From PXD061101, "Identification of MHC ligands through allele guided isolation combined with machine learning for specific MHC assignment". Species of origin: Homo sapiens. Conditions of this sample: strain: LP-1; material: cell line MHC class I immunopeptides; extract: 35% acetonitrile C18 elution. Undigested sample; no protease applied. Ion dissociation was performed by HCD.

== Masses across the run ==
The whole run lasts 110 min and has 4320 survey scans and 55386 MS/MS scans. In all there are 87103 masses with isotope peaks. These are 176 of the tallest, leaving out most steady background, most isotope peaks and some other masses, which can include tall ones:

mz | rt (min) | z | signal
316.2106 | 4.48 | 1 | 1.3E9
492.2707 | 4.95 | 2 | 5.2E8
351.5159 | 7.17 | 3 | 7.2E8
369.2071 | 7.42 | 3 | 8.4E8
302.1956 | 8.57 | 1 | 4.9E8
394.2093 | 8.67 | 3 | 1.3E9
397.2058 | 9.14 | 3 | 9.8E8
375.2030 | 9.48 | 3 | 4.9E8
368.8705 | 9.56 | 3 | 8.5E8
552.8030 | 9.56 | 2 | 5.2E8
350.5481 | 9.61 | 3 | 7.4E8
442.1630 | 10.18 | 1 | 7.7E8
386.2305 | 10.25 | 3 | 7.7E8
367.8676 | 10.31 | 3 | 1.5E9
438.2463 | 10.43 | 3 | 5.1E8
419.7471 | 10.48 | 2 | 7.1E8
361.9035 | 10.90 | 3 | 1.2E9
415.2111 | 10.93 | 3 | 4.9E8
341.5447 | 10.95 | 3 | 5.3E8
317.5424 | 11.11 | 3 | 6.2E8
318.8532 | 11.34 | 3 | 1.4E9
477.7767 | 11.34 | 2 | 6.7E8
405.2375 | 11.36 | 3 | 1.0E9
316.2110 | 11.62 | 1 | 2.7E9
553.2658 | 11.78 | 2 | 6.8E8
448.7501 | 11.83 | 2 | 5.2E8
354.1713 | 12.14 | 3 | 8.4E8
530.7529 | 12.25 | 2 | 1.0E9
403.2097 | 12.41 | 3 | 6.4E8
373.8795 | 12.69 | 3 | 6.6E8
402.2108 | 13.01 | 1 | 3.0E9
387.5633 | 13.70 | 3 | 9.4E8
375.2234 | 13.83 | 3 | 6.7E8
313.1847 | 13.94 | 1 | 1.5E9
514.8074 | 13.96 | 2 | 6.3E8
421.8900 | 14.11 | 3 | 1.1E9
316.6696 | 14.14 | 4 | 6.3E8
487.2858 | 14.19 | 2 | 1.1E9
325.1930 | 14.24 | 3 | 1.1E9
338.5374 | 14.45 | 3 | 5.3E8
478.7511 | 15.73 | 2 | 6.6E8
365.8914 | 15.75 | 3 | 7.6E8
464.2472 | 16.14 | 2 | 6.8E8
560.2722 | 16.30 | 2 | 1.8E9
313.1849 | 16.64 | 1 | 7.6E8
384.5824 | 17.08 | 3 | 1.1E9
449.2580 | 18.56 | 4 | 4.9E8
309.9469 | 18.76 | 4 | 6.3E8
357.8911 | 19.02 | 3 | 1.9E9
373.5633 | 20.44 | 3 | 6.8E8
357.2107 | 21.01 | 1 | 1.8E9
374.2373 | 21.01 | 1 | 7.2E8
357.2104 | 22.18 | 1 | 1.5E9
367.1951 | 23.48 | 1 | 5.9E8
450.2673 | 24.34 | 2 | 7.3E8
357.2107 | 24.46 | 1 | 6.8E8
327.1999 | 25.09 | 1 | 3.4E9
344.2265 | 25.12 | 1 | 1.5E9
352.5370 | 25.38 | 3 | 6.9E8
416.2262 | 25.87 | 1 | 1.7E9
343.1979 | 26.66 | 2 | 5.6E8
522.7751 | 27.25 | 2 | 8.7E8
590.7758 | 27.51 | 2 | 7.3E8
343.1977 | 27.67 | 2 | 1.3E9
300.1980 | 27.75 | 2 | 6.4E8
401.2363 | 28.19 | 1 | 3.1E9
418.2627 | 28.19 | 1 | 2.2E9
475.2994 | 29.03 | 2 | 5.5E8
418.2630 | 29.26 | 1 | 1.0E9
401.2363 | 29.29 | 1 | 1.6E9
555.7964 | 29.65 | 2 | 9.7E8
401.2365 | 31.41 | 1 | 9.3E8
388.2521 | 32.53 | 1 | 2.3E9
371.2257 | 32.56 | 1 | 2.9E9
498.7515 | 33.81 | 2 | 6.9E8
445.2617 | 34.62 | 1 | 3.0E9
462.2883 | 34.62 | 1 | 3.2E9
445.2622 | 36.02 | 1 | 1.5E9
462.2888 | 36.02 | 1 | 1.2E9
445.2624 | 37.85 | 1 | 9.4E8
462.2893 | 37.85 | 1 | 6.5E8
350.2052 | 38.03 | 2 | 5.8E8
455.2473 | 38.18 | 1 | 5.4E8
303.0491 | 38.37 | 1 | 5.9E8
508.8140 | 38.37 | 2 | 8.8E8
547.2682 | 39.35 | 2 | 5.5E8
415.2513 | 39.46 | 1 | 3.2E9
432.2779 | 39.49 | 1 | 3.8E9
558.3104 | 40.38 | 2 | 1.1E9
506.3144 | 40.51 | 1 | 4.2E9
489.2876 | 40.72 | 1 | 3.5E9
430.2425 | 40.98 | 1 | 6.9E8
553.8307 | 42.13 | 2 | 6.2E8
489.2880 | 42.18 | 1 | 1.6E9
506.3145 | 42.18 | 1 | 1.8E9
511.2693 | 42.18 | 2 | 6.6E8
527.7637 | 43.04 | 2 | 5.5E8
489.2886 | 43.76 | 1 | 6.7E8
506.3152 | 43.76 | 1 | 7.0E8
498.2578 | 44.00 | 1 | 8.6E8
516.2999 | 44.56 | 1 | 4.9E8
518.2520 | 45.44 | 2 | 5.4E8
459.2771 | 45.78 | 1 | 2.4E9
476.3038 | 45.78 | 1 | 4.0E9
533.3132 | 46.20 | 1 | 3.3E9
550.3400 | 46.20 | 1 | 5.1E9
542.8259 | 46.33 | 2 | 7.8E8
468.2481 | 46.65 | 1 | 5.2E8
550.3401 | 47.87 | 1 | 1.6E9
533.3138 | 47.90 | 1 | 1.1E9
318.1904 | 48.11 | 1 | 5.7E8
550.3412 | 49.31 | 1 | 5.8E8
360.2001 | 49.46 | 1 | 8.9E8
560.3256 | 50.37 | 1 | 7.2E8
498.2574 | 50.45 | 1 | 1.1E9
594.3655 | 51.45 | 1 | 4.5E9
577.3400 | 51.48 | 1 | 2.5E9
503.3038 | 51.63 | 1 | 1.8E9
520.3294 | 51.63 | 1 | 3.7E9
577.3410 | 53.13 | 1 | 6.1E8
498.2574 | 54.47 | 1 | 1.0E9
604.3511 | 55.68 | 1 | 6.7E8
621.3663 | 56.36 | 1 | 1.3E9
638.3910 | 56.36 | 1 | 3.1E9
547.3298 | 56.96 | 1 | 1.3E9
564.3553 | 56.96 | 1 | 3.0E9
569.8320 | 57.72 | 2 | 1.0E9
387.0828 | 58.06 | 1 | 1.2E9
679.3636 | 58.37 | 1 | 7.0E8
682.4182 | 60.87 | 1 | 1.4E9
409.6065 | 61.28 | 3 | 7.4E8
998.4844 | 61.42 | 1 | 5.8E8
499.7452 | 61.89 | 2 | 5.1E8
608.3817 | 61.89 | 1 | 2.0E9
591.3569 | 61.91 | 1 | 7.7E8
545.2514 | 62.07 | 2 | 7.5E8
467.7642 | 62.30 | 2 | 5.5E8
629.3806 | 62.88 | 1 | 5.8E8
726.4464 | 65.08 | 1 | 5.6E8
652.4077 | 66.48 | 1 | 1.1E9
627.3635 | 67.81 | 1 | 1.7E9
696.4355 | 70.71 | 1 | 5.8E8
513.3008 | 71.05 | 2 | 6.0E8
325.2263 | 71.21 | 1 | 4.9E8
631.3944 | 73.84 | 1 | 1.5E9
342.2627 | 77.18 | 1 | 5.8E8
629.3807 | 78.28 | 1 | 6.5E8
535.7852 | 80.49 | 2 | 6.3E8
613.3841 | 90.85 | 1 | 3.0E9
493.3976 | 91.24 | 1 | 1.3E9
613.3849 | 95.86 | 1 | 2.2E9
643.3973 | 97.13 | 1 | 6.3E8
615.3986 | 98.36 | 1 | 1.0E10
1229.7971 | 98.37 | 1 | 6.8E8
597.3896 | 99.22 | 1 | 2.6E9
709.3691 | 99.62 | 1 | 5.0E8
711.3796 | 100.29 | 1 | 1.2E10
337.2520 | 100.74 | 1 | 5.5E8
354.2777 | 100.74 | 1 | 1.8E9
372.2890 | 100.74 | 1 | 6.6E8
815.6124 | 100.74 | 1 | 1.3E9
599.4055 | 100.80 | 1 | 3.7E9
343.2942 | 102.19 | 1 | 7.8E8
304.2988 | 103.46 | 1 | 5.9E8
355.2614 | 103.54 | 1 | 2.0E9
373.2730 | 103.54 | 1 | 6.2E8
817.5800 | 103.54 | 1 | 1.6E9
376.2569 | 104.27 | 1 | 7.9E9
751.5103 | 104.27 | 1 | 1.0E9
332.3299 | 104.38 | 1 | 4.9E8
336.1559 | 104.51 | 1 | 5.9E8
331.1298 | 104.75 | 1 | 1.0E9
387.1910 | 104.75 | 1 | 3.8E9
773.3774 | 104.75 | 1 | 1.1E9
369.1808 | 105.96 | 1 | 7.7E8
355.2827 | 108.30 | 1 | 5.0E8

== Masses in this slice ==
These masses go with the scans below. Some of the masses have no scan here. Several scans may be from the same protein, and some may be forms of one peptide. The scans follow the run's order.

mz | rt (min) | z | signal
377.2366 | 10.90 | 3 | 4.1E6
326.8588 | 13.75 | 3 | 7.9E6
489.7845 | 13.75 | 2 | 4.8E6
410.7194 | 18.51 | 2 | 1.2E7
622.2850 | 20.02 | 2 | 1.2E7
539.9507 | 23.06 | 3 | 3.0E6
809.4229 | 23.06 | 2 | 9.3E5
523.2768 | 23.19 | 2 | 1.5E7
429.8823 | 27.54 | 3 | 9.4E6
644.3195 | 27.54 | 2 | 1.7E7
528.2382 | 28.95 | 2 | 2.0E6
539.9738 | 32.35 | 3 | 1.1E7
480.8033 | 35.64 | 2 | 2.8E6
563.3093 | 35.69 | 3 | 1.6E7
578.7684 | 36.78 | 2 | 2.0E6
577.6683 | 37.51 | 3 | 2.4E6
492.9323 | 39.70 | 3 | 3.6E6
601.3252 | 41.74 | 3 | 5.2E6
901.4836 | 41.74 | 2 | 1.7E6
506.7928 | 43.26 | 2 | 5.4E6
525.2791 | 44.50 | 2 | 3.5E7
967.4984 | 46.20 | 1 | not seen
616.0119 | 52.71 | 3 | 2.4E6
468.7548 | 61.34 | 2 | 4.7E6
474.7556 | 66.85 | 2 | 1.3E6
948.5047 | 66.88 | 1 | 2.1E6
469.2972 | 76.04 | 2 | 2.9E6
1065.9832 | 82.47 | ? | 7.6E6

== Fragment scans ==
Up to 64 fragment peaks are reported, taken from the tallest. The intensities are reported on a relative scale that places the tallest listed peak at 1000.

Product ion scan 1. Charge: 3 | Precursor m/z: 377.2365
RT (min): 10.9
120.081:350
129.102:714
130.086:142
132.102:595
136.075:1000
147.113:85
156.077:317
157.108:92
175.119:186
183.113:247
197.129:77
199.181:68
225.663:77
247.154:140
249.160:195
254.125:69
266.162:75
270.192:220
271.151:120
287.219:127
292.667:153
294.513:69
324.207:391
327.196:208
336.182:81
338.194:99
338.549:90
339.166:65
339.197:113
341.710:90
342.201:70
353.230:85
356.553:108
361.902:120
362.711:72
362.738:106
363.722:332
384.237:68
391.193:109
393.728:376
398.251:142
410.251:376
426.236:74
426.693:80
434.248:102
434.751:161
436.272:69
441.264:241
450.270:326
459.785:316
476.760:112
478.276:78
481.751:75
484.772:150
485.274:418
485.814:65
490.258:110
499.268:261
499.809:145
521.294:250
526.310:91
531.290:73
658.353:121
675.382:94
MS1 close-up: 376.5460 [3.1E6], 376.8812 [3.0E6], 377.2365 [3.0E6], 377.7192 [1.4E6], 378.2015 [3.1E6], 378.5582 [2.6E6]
Candidate: NRIHHKLVL
Estimated confidence: secure, 99%
Source protein: Centromere protein C (CENPC, Q03188)
Assignments:
132.10 y1
393.73 b6^2+
450.27 b7^2+
521.29 b4
441.26 b7-H2O^2+
499.81 b8^2+
658.35 b5
271.15 b2
254.13 b2-NH3
384.24 b3

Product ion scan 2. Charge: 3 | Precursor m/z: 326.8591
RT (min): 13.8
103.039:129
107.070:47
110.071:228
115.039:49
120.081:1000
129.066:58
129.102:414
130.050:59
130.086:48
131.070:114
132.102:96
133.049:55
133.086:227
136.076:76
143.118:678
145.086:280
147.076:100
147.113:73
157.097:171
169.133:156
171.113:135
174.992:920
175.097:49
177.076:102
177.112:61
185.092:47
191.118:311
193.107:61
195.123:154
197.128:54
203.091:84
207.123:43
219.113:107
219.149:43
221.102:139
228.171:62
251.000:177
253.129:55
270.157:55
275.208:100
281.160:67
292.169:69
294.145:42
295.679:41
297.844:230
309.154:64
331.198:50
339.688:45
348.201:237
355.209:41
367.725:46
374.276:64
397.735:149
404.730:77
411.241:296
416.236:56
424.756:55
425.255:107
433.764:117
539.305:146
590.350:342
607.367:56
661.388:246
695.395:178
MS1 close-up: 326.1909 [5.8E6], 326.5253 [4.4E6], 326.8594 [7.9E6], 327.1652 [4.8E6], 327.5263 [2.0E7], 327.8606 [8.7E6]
Candidate: AVFASEVKK
Estimated confidence: secure, 99%
Source protein: rRNA 2'-O-methyltransferase fibrillarin (FBL, P22087)
Assignments:
120.08 F immonium
143.12 a2
129.10 y1-H2O
590.35 y5
661.39 y6
171.11 b2
275.21 y2
404.73 y7^2+
147.11 y1
374.28 y3
270.16 y7^3+
331.20 y6^2+
130.09 y1-NH3
295.68 y5^2+

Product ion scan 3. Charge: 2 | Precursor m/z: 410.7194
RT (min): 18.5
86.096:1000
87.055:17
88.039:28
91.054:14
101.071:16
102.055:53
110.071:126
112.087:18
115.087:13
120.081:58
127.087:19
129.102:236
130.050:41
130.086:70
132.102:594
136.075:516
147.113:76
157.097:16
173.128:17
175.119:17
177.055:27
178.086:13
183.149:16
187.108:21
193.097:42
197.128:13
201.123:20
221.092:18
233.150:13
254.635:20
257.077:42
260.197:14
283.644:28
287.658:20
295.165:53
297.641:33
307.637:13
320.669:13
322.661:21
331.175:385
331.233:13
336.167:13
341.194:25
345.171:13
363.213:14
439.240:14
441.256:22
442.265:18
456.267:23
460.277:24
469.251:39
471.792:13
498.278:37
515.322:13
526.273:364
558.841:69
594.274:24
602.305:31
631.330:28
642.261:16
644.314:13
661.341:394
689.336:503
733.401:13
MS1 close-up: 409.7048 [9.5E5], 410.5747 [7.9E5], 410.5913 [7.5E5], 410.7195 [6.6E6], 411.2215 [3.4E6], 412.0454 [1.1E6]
Candidate: SPRGAGYL
Estimated confidence: probable, 95%
Source protein: Serine/threonine-protein phosphatase 4 catalytic subunit (PPP4C, P60510)
Assignments:
86.10 L/I immonium
132.10 y1
136.08 Y immonium
689.34 b7
661.34 a7
526.27 b6
295.17 y2
193.10 internal-GY-CO
469.25 b5
498.28 a6
602.31 internal-PRGAGY
341.19 b3
441.26 a5
254.64 b6-H2O^2+
221.09 internal-GY
112.09 R-NH3 immonium
157.10 a2
439.24 internal-PRGAG
733.40 y7
345.17 b7^2+
336.17 b7-H2O^2+

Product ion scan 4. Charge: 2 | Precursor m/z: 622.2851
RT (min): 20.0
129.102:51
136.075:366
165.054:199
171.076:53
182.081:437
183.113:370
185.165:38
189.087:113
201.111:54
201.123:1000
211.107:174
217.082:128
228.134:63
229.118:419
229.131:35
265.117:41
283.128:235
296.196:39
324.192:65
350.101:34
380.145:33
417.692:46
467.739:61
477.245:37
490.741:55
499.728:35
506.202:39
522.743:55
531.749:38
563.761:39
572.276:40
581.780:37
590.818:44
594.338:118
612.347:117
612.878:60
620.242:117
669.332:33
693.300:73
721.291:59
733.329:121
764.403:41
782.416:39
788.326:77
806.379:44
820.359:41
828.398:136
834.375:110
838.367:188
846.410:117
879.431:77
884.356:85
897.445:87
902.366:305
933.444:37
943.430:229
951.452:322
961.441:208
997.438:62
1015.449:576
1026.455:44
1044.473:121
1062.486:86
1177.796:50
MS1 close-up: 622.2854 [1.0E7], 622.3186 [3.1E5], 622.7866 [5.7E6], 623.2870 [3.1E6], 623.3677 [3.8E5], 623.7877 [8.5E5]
Candidate: EVINRSM[+15.9949]DTY
Estimated confidence: secure, 99%
Source protein: Guided entry of tail-anchored proteins factor CAMLG (CAMLG, P49069)
Assignments:
201.12 a2
1015.45 y8
182.08 y1
229.12 b2
136.08 Y immonium
951.45 y8-CH4SO
902.37 y7
283.13 y2
943.43 b8-H2O
961.44 b8
838.37 y7-CH4SO
211.11 b2-H2O
828.40 b7-H2O
217.08 internal-DT
1044.47 b9-H2O
594.34 b5-H2O
846.41 b7
612.35 b5
189.09 internal-DT-CO
897.45 b8-CH4SO
1062.49 b9
884.36 y7-H2O
788.33 y6
324.19 b3-H2O
228.13 internal-IN
997.44 y8-H2O
522.74 b9-H2O^2+
265.12 y2-H2O
506.20 internal-RSM[+15.9949]D
782.42 b7-CH4SO
531.75 b9^2+
933.44 a8
350.10 internal-SM[+15.9949]D
380.15 y3-H2O

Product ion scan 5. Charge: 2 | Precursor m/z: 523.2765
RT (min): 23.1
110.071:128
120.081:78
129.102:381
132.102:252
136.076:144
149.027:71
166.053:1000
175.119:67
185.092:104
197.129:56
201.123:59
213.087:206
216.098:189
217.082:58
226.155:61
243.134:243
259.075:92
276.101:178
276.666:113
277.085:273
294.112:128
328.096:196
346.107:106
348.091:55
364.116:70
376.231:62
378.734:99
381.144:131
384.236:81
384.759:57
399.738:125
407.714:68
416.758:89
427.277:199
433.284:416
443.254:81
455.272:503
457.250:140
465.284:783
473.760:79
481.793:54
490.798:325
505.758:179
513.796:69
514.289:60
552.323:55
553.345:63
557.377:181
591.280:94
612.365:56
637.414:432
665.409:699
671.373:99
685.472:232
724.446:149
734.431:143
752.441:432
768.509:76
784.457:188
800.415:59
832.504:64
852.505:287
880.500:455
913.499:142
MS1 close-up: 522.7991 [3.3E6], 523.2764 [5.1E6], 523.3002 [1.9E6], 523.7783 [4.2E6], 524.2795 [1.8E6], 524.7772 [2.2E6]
Candidate: RLNAPLSQM[+15.9949]
Estimated confidence: secure, 99%
Source protein: BTB/POZ domain-containing protein KCTD20 (KCTD20, Q7Z5Y7)
Assignments:
166.05 y1
665.41 b6
455.27 b4
880.50 b8
637.41 a6
752.44 b7
852.51 a8
277.09 y2-NH3
427.28 a4
276.10 y2-H2O
724.45 a7
734.43 b7-H2O
381.14 y3
294.11 y2
276.67 b5^2+
591.28 y5
384.24 b3
364.12 y3-NH3
552.32 b5

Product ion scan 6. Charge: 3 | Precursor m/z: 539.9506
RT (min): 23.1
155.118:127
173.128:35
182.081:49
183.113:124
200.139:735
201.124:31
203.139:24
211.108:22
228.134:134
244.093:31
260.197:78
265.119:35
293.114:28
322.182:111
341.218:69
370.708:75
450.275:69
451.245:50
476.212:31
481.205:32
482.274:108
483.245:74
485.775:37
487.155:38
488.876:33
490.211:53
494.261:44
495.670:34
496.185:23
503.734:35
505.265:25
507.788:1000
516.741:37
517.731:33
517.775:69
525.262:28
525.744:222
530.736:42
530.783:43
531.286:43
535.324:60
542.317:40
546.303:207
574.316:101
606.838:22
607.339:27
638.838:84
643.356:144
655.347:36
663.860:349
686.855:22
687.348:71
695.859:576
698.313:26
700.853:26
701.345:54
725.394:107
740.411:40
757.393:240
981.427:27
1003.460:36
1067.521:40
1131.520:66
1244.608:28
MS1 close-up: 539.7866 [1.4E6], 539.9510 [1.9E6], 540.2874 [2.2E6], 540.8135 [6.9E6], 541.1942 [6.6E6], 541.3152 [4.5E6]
Candidate: NINEIRQM[+15.9949]SGAQIK
Estimated confidence: probable, 90%
Source protein: Poly(rC)-binding protein 1 (PCBP1, Q15365)
Assignments:
200.14 a2
695.86 y12^2+
663.86 y12-CH4SO^2+
228.13 b2
574.32 y10^2+
638.84 y11^2+
260.20 y2
370.71 b6^2+
687.35 y12-NH3^2+
517.78 y9^2+
542.32 y10-CH4SO^2+
740.41 b6
485.78 y9-CH4SO^2+
607.34 y11-CH4SO^2+ isotope
606.84 y11-CH4SO^2+
686.86 y12-H2O^2+
211.11 b2-NH3
Probably mixed in: RIFEPPPPK [z=2] - y3 341.22, y5 535.32, b4 546.30, b5 643.36

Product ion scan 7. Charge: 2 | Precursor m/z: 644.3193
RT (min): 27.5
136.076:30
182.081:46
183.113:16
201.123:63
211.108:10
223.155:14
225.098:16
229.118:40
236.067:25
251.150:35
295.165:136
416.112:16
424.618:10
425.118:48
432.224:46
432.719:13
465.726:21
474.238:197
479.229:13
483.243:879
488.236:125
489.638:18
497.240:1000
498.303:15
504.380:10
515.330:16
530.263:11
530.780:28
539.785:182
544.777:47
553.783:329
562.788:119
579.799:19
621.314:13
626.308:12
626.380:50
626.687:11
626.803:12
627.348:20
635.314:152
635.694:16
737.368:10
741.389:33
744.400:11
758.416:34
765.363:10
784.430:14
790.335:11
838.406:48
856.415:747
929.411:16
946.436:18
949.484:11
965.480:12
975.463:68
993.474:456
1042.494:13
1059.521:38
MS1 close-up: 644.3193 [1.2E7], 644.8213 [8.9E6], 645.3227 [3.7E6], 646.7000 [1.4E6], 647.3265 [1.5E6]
Candidate: EVIRENDHLY
Estimated confidence: secure, 99%
Source protein: Serine/threonine-protein kinase MAK (MAK, P20794) (or a close relative)
Assignments:
497.24 b8^2+
856.42 b7
993.47 b8
553.78 b9^2+
635.31 p-H2O^2+
295.17 y2
488.24 b8-H2O^2+
975.46 b8-H2O
201.12 a2
838.41 b7-H2O
544.78 b9-H2O^2+
182.08 y1
432.22 y3
229.12 b2
1059.52 y8
251.15 internal-HL
741.39 b6
136.08 Y immonium
627.35 b5
579.80 y9^2+
946.44 y7
929.41 y7-NH3
498.30 b4
223.16 internal-HL-CO
1042.49 y8-NH3
965.48 a8
790.34 y6
530.26 y8^2+
211.11 b2-H2O

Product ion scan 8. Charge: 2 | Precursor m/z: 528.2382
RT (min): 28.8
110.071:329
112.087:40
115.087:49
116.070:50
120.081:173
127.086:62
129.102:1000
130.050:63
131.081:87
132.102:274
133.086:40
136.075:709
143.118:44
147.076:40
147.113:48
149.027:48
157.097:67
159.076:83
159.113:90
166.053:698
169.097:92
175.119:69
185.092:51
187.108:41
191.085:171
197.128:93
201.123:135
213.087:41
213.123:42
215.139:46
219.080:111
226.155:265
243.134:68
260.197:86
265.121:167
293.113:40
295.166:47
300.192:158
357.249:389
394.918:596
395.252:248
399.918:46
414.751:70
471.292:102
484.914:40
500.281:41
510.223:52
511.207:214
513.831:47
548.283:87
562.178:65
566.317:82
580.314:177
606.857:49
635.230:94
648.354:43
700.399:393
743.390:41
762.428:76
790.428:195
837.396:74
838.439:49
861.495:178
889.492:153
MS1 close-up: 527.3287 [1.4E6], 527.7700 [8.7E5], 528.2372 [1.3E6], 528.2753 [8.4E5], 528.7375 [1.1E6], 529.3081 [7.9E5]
Candidate: M[+15.9949]ASDYDPKL
Estimated confidence: secure, 99%
Source protein: Transcription factor HIVEP2 (HIVEP2, P31629)
Assignments:
136.08 Y immonium
357.25 y3
132.10 y1
191.09 a2
219.08 b2
635.23 b6-CH4SO
260.20 y2
837.40 y7

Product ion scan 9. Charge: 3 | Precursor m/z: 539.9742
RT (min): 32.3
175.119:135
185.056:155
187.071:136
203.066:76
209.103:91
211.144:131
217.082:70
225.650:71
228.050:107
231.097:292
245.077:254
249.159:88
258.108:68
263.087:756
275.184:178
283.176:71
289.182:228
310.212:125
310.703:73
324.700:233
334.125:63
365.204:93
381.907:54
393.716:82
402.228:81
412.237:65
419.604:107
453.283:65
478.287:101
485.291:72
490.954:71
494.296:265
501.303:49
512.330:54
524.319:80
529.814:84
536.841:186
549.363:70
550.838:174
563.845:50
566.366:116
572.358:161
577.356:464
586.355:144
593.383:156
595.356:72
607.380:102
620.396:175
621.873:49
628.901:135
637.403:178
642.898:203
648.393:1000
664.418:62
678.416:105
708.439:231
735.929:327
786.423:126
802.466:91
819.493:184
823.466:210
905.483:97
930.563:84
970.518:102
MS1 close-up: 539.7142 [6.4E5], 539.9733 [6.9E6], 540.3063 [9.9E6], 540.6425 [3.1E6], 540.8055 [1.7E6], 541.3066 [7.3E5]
Candidate: AHRIVAPGKGILAADE
Estimated confidence: secure, 99%
Source protein: Fructose-bisphosphate aldolase A (ALDOA, P04075)
Assignments:
648.39 b6
263.09 y2
577.36 b5
735.93 b15^2+
494.30 b10^2+
245.08 y2-H2O
324.70 b6^2+
289.18 b5^2+
642.90 b13^2+
620.40 a6
550.84 b11^2+
187.07 internal-AD
566.37 internal-PGKGIL
678.42 b14^2+
607.38 b12^2+
970.52 y10
478.29 b4
365.20 b3
802.47 b8
209.10 b2
930.56 b9
485.29 b10-H2O^2+
283.18 internal-PGK
549.36 a5
258.11 internal-AAD
453.28 internal-PGKGI
334.13 y3

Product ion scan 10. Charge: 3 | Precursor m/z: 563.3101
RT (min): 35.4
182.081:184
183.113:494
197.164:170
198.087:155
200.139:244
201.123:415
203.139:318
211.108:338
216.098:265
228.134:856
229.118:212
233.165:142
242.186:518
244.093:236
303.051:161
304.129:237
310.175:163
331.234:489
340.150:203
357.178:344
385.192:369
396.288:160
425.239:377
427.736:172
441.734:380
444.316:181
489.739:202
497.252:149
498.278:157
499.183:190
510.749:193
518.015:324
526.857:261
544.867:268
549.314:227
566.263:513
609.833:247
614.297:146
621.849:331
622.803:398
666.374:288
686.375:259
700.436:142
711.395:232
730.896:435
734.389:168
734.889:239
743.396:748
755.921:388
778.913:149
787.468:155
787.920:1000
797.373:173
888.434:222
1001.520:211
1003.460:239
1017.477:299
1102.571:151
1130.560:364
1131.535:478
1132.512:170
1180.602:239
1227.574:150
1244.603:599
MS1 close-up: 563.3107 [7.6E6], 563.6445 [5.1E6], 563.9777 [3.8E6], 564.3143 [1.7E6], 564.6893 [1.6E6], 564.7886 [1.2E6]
Candidate: INEIRQM[+15.9949]SGAQIKIA
Estimated confidence: secure, 99%
Source protein: Poly(rC)-binding protein 1 (PCBP1, Q15365) (or a close relative)
Assignments:
787.92 y14^2+
228.13 b2
743.40 b13^2+
1244.60 b11
242.19 internal-IK
331.23 y3
730.90 y13^2+
622.80 b11^2+
755.92 y14-CH4SO^2+
357.18 b3
211.11 b2-NH3
203.14 y2
666.37 y12^2+
216.10 internal-SGA
609.83 y11^2+
200.14 a2
734.89 b13-NH3^2+
1180.60 b11-CH4SO
244.09 internal-NE
340.15 b3-NH3
444.32 y4
734.39 b13-H2O^2+
787.47 y8
198.09 internal-SGA-H2O
1227.57 b11-NH3
778.91 y14-H2O^2+
614.30 b11-NH3^2+
700.44 y7

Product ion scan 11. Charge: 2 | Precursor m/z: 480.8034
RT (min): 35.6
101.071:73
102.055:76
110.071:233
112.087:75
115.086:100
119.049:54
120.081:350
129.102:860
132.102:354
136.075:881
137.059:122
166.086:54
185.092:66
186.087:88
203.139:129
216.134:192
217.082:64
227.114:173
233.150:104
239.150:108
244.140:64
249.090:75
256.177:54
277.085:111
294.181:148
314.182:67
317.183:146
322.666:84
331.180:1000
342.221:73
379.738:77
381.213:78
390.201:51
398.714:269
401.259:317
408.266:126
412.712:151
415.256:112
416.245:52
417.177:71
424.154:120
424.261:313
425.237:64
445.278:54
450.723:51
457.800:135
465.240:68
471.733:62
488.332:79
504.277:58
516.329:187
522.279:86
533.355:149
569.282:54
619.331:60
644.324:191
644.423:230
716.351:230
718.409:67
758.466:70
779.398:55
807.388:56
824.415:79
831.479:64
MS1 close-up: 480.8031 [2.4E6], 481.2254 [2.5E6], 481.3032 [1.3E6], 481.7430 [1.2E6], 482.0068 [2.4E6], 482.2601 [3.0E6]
Candidate: VRFLKGGAL
Estimated confidence: probable, 95%
Source protein: Oxidative stress-induced growth inhibitor 2 (OSGIN2, Q9Y236)
Assignments:
132.10 y1
120.08 F immonium
644.42 b5
516.33 b4
317.18 y4
203.14 y2
415.26 b8^2+
239.15 b2-NH3
488.33 a4
379.74 b7^2+
112.09 R-NH3 immonium
342.22 b6-H2O^2+
758.47 b7
445.28 y5
256.18 b2

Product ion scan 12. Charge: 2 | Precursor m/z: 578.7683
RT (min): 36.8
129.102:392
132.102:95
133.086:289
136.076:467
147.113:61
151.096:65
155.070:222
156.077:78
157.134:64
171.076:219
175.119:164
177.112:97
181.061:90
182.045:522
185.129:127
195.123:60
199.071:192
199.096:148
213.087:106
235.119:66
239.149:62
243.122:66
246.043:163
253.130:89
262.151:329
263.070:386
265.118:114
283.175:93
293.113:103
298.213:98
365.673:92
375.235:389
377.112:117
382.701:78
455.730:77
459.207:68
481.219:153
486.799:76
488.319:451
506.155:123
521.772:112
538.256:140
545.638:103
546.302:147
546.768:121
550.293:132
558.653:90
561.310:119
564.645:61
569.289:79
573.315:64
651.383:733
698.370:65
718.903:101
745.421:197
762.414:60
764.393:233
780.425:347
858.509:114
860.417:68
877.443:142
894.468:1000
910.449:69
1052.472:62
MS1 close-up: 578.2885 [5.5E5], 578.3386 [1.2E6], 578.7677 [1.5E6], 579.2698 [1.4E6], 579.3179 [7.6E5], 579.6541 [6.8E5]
Candidate: DM[+15.9949]NEYLLSR
Estimated confidence: secure, 99%
Source protein: Serine/threonine-protein kinase PDIK1L (PDIK1L, Q8N165)
Assignments:
894.47 y7
651.38 y5
136.08 Y immonium
488.32 y4
375.24 y3
263.07 b2
780.43 y6
262.15 y2
199.07 b2-CH4SO
175.12 y1
877.44 y7-NH3
506.16 b4
546.77 p-CH4SO^2+
377.11 b3
265.12 internal-EY-CO
293.11 internal-EY
762.41 y6-H2O

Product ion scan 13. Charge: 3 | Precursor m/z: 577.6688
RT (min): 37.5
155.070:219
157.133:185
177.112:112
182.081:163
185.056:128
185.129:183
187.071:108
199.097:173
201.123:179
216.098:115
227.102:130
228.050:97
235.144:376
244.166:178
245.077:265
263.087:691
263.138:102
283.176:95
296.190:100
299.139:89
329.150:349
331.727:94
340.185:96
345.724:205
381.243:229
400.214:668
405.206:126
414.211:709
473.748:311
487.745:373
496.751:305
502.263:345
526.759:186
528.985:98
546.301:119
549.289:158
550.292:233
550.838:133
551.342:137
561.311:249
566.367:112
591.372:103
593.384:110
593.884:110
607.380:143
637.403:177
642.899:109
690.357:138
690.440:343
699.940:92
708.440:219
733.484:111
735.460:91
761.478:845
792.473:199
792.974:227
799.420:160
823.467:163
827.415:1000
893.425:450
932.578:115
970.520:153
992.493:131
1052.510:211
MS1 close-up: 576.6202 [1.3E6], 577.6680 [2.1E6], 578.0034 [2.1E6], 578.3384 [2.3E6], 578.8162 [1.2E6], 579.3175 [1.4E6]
Relative to scan 9, the neutral mass is about 113.08 Da heavier. The peaks in common include scan 9's y2 and y10. Moved by the same mass, divided by the ion's charge: that scan's b4 to 591.37 (b5 here), b5 to 690.44 (b6 here), b5^2+ to 345.72 (b6^2+ here), b6 to 761.48 (b7 here), b6^2+ to 381.24 (b7^2+ here).
Candidate: IAHRIVAPGKGILAADE
Estimated confidence: secure, 99%
Source protein: Fructose-bisphosphate aldolase A (ALDOA, P04075)
Assignments:
761.48 b7
263.09 y2
400.21 y8-NH3^2+
690.44 b6
245.08 y2-H2O
381.24 b7^2+
792.97 b16^2+ isotope
345.72 b6^2+
792.47 b16^2+
157.13 a2
185.13 b2
799.42 y8-NH3
970.52 y10
607.38 b12^2+
551.34 b11^2+ isotope
550.84 b11^2+
566.37 internal-PGKGIL
733.48 a7
591.37 b5
296.19 b5^2+
283.18 internal-PGK

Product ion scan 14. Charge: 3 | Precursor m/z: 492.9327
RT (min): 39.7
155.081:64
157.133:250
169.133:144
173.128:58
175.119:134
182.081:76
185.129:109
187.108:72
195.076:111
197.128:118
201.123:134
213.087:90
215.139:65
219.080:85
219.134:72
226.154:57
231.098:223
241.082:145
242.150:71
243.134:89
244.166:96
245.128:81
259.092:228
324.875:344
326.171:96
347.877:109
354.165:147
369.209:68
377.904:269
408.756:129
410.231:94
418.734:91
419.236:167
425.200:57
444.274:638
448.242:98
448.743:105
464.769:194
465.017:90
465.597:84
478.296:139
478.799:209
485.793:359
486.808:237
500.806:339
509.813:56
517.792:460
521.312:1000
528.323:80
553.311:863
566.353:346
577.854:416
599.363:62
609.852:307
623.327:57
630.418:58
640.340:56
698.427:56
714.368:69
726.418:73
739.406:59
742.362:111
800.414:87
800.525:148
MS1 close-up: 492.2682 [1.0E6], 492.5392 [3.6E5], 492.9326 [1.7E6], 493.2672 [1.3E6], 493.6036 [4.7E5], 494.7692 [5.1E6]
Candidate: EEIAM[+15.9949]ATVTALRR
Estimated confidence: secure, 99%
Source protein: Fructose-bisphosphate aldolase A (ALDOA, P04075) (or a close relative)
Assignments:
521.31 y10-CH4SO^2+
553.31 y10^2+
444.27 y8^2+
517.79 y9^2+
577.85 y11-CH4SO^2+
485.79 y9-CH4SO^2+
609.85 y11^2+
259.09 b2
231.10 a2
354.17 b3-H2O
241.08 b2-H2O
175.12 y1
408.76 y7^2+
369.21 y10^3+
599.36 y5-NH3
425.20 b4-H2O
698.43 y6-NH3

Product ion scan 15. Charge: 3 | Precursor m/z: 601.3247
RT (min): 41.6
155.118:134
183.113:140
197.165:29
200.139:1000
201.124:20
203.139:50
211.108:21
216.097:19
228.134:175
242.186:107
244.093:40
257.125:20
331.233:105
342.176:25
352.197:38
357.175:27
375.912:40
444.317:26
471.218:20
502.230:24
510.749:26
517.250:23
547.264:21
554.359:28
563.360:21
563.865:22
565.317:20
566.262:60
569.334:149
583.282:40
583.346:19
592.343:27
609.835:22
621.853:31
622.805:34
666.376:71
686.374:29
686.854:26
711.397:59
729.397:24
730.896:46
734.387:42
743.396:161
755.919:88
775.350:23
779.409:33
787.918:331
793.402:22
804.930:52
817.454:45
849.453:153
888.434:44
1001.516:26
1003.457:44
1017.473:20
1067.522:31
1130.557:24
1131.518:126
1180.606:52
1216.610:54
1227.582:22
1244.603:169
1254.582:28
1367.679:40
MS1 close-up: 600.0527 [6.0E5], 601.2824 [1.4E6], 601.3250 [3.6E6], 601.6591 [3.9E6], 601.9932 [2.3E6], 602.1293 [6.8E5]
Compared with scan 10, this peptide measures about 114.04 Da heavier. Shared peaks include that scan's y2, y3, y4, y11^2+, y12^2+, y13^2+ and y14^2+. Moved by the same mass: that scan's b2 to 342.18 (b3 here), b3 to 471.22 (b4 here).
Candidate: NINEIRQM[+15.9949]SGAQIKIA
Estimated confidence: probable, 90%
Source protein: Poly(rC)-binding protein 1 (PCBP1, Q15365)
Assignments:
200.14 a2
787.92 y14^2+
228.13 b2
242.19 internal-IK
331.23 y3
755.92 y14-CH4SO^2+
666.38 y12^2+
203.14 y2
730.90 y13^2+
244.09 internal-NE
779.41 y14-NH3^2+
357.18 internal-INE
444.32 y4
342.18 b3
609.84 y11^2+
211.11 b2-NH3
257.13 internal-GAQ
471.22 b4
216.10 internal-SGA

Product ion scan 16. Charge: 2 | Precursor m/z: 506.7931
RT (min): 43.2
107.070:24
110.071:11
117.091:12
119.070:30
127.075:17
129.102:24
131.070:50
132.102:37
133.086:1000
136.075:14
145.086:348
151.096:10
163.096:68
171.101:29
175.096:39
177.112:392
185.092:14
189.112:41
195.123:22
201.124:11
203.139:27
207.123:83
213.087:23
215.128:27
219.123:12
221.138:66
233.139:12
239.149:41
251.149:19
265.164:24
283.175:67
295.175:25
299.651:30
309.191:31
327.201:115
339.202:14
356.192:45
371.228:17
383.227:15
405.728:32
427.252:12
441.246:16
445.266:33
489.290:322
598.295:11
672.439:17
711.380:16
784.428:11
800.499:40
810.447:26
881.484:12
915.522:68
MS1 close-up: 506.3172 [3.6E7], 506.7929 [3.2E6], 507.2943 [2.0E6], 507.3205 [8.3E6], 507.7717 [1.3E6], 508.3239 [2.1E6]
Candidate: PDQTRIVAL
Estimated confidence: probable, 90%
Source protein: rRNA 2'-O-methyltransferase fibrillarin (FBL, P22087)
Assignments:
915.52 y8
356.19 b6^2+
800.50 y7
132.10 y1
405.73 b7^2+
299.65 b5^2+
203.14 y2
810.45 b7
213.09 b2
672.44 y6
711.38 b6
441.25 b8^2+
185.09 a2
881.48 b8
598.30 b5

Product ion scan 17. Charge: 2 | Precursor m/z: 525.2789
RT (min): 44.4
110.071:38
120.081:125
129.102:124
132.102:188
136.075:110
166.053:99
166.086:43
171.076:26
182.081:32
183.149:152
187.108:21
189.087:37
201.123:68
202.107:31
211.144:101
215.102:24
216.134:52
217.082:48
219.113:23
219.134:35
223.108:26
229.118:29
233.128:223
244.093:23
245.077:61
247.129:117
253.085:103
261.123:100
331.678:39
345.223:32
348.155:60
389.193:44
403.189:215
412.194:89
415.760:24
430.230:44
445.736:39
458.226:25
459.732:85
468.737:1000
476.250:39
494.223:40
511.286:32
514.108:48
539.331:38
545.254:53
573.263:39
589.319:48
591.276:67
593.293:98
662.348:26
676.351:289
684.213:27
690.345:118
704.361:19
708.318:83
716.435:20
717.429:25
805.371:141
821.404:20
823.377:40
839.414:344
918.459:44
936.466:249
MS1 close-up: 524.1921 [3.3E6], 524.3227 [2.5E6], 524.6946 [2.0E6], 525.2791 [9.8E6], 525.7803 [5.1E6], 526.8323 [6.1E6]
Candidate: IPYSKDVDL
Estimated confidence: secure, 99%
Source protein: Ribitol-5-phosphate transferase FKTN (FKTN, O75072)
Assignments:
468.74 y8^2+
839.41 y7
676.35 y6
936.47 y8
233.13 internal-PY-CO
132.10 y1
183.15 a2
690.35 internal-PYSKDV
247.13 y2
136.08 Y immonium
211.14 b2
261.12 internal-PY
459.73 b8^2+
591.28 internal-PYSKD
348.16 internal-PYS
216.13 internal-SK
589.32 y5
918.46 b8
430.23 internal-SKDV
494.22 internal-YSKD
476.25 internal-PYSK
229.12 y2-H2O
458.23 internal-KDVD
215.10 internal-DV
187.11 internal-DV-CO
821.40 y7-H2O
704.36 b6

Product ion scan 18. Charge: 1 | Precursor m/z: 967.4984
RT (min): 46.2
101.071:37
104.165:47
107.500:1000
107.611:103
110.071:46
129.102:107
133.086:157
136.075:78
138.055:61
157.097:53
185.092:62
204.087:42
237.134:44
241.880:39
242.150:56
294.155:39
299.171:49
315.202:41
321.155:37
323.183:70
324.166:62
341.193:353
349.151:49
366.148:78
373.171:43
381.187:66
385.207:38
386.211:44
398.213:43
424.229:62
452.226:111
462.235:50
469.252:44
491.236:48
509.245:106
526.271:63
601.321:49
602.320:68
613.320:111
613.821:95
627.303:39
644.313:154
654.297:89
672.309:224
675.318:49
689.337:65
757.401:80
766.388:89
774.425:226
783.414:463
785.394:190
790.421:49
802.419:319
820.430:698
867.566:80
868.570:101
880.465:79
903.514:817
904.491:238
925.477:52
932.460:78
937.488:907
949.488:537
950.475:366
Relative to scan 3, the neutral mass is about 147.07 Da heavier. Shared peaks include that scan's b3, b5, b6 and b7. Moved by the same mass: that scan's y7 to 880.47 (y8 here).
Candidate: SPRGAGYLF
Estimated confidence: secure, 99%
Source protein: Serine/threonine-protein phosphatase 4 catalytic subunit (PPP4C, P60510)
Assignments:
949.49 p-H2O
783.41 y7
950.48 p-NH3
341.19 b3
802.42 b8
774.43 a8
672.31 b7-NH3
785.39 b8-NH3
452.23 b5-NH3
509.25 b6-NH3
766.39 y7-NH3
880.47 y8
136.08 Y immonium
381.19 b4-NH3
689.34 b7
526.27 b6
185.09 b2
157.10 a2
349.15 internal-GAGY
469.25 b5
398.21 b4

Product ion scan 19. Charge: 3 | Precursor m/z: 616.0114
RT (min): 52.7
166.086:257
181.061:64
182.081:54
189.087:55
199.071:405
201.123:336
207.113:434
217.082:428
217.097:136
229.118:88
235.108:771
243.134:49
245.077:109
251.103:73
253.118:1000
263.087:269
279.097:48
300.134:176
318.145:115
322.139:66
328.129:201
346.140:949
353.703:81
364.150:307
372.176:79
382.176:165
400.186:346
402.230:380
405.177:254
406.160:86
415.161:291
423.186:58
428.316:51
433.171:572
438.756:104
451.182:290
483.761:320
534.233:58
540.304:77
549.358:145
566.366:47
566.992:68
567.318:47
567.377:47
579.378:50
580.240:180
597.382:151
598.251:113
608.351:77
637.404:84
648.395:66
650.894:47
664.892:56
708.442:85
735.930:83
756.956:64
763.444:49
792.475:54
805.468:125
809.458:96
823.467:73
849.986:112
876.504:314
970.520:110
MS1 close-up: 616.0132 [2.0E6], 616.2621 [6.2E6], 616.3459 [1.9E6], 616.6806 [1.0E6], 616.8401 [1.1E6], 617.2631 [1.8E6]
Against scan 13, this peptide measures about 115.03 Da heavier. Shared peaks include scan 13's y2 and y10. Shifted by that mass, divided by the ion's charge: that scan's b5^2+ to 353.70 (b6^2+ here), b6 to 805.47 (b7 here), b7 to 876.50 (b8 here), b7^2+ to 438.76 (b8^2+ here), b11^2+ to 608.35 (b12^2+ here).
Candidate: DIAHRIVAPGKGILAADE
Estimated confidence: secure, 99%
Source protein: Fructose-bisphosphate aldolase A (ALDOA, P04075)
Assignments:
201.12 a2
876.50 b8
263.09 y2
805.47 b7
849.99 b17^2+
970.52 y10
245.08 y2-H2O
438.76 b8^2+
809.46 y16^2+
229.12 b2
353.70 b6^2+
608.35 b12^2+
756.96 b15^2+
664.89 b13^2+
792.48 b16^2+

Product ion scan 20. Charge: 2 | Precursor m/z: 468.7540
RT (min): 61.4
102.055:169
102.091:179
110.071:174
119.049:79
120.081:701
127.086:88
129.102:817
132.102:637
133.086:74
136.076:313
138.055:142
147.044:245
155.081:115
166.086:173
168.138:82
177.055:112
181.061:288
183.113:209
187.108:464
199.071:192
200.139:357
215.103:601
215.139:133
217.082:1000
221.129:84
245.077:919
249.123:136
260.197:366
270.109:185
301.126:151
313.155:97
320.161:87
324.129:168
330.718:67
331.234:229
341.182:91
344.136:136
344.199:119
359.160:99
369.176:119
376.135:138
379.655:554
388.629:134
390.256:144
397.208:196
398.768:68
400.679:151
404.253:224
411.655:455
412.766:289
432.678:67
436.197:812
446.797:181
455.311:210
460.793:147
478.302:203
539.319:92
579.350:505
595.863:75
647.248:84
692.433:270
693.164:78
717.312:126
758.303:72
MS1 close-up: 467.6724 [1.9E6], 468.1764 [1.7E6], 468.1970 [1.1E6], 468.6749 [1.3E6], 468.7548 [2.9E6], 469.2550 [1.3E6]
Candidate: DEITFAKL
Estimated confidence: secure, 98%
Source protein: Steryl-sulfatase (STS, P08842)
Assignments:
217.08 a2
245.08 b2
120.08 F immonium
132.10 y1
579.35 y5
260.20 y2
692.43 y6
331.23 y3
478.30 y4
102.06 E immonium
320.16 internal-TFA

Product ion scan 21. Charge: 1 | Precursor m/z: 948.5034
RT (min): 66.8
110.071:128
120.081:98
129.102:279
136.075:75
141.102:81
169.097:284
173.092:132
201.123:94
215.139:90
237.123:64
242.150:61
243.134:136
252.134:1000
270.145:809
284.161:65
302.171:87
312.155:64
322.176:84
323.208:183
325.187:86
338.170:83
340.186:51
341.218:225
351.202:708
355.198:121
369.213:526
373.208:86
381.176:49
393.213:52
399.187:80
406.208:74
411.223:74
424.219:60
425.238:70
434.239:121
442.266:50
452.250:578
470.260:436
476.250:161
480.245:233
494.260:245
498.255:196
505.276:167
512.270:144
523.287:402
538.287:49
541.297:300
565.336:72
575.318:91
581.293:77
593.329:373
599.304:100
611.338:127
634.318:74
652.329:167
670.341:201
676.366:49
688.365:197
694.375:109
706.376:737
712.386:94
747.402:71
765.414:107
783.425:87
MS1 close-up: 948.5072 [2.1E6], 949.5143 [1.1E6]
Candidate: EIPATVTAF
Estimated confidence: secure, 99%
Source protein: Gamma-adducin (ADD3, Q9UEY8) (or a close relative)
Assignments:
252.13 internal-PAT-H2O
270.15 internal-PAT
706.38 y7
369.21 internal-PATV
470.26 internal-PATVT
593.33 b6-H2O
541.30 internal-PATVTA
494.26 b5-H2O
688.37 y7-H2O
512.27 b5
243.13 b2
611.34 b6
694.38 b7-H2O
765.41 b8-H2O
120.08 F immonium
712.39 b7
215.14 a2
783.43 b8
302.17 internal-TVT
373.21 internal-ATVT
338.17 y3
411.22 b4
284.16 internal-TVT-H2O
237.12 y2
393.21 b4-H2O
340.19 b3
538.29 y5

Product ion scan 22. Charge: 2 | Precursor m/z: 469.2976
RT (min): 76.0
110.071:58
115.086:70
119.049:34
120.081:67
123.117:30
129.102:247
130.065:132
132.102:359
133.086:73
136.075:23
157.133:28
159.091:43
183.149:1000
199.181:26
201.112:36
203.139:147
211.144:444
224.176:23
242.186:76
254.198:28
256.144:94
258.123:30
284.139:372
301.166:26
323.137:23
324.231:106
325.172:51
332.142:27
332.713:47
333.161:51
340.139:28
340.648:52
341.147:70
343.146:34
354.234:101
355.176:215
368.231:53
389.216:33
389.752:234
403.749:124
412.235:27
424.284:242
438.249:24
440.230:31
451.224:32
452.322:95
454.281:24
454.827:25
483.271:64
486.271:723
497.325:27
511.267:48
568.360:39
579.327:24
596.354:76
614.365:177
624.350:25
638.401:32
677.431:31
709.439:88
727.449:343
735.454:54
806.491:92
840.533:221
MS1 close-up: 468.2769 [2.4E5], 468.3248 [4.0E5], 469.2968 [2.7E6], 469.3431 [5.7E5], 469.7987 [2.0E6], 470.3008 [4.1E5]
Candidate: PLLKPWAL
Estimated confidence: secure, 99%
Source protein: Fructose-bisphosphate aldolase A (ALDOA, P04075)
Assignments:
183.15 a2
486.27 y4
211.14 b2
284.14 internal-PW
132.10 y1
727.45 y6
840.53 y7
355.18 internal-PWA
614.37 y5
203.14 y2
403.75 b7^2+
324.23 b3
452.32 b4
256.14 internal-PW-CO
806.49 b7
242.19 internal-LK
483.27 internal-KPWA
735.45 b6
368.23 b6^2+
159.09 W immonium
389.22 y3
258.12 internal-WA
412.24 internal-KPW

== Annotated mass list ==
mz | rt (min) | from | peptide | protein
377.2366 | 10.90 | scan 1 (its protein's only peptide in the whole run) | NRIHHKLVL | CENPC (rests on one peptide)
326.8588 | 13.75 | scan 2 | AVFASEVKK | FBL
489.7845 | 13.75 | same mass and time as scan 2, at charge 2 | AVFASEVKK | FBL
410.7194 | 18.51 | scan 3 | SPRGAGYL | PPP4C
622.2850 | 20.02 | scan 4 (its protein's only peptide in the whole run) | EVINRSM[+15.9949]DTY | CAMLG (rests on one peptide)
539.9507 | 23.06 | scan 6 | NINEIRQM[+15.9949]SGAQIK | PCBP1
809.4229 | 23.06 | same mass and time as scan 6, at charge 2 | NINEIRQM[+15.9949]SGAQIK | PCBP1
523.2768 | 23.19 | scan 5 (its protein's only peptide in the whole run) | RLNAPLSQM[+15.9949] | KCTD20 (rests on one peptide)
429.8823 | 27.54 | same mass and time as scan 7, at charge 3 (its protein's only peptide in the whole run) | EVIRENDHLY | MAK (or a close relative) (rests on one peptide)
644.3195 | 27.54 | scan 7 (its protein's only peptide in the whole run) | EVIRENDHLY | MAK (or a close relative) (rests on one peptide)
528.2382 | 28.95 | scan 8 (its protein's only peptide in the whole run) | M[+15.9949]ASDYDPKL | HIVEP2 (rests on one peptide)
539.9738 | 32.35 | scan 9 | AHRIVAPGKGILAADE | ALDOA
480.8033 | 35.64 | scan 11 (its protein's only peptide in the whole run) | VRFLKGGAL | OSGIN2 (rests on one peptide)
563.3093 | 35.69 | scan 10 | INEIRQM[+15.9949]SGAQIKIA | PCBP1 (or a close relative)
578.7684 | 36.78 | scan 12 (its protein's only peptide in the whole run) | DM[+15.9949]NEYLLSR | PDIK1L (rests on one peptide)
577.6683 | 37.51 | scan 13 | IAHRIVAPGKGILAADE | ALDOA
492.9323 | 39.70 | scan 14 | EEIAM[+15.9949]ATVTALRR | ALDOA (or a close relative)
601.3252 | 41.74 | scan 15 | NINEIRQM[+15.9949]SGAQIKIA | PCBP1
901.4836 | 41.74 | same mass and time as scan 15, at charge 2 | NINEIRQM[+15.9949]SGAQIKIA | PCBP1
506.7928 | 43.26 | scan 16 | PDQTRIVAL | FBL
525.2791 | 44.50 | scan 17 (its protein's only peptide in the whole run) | IPYSKDVDL | FKTN (rests on one peptide)
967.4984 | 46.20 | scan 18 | SPRGAGYLF | PPP4C
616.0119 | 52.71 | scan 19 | DIAHRIVAPGKGILAADE | ALDOA
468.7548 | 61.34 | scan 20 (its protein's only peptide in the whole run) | DEITFAKL | STS (rests on one peptide)
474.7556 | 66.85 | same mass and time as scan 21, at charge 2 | EIPATVTAF | ADD3 (or a close relative)
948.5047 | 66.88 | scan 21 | EIPATVTAF | ADD3 (or a close relative)
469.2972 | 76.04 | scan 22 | PLLKPWAL | ALDOA
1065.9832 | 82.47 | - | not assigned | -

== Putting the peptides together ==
- Scans 2 and 16: 2 peptides of rRNA 2'-O-methyltransferase fibrillarin (FBL, P22087). These scans cover residues 240-248 and 277-285 of its 321 residues.
- Scans 3 and 18: 2 peptides of Serine/threonine-protein phosphatase 4 catalytic subunit (PPP4C, P60510). These scans cover residues 209-217 of its 307 residues.
- Scans 6, 10 and 15: 3 peptides of Poly(rC)-binding protein 1 (PCBP1, Q15365). These scans cover residues 301-316 of its 356 residues. 1 of the peptides could also come from a close relative.
- Scans 9, 13, 14, 19 and 22: 5 peptides of Fructose-bisphosphate aldolase A (ALDOA, P04075). These scans cover residues 18-35, 247-259 and 291-298 of its 364 residues. 1 of the peptides could also come from a close relative.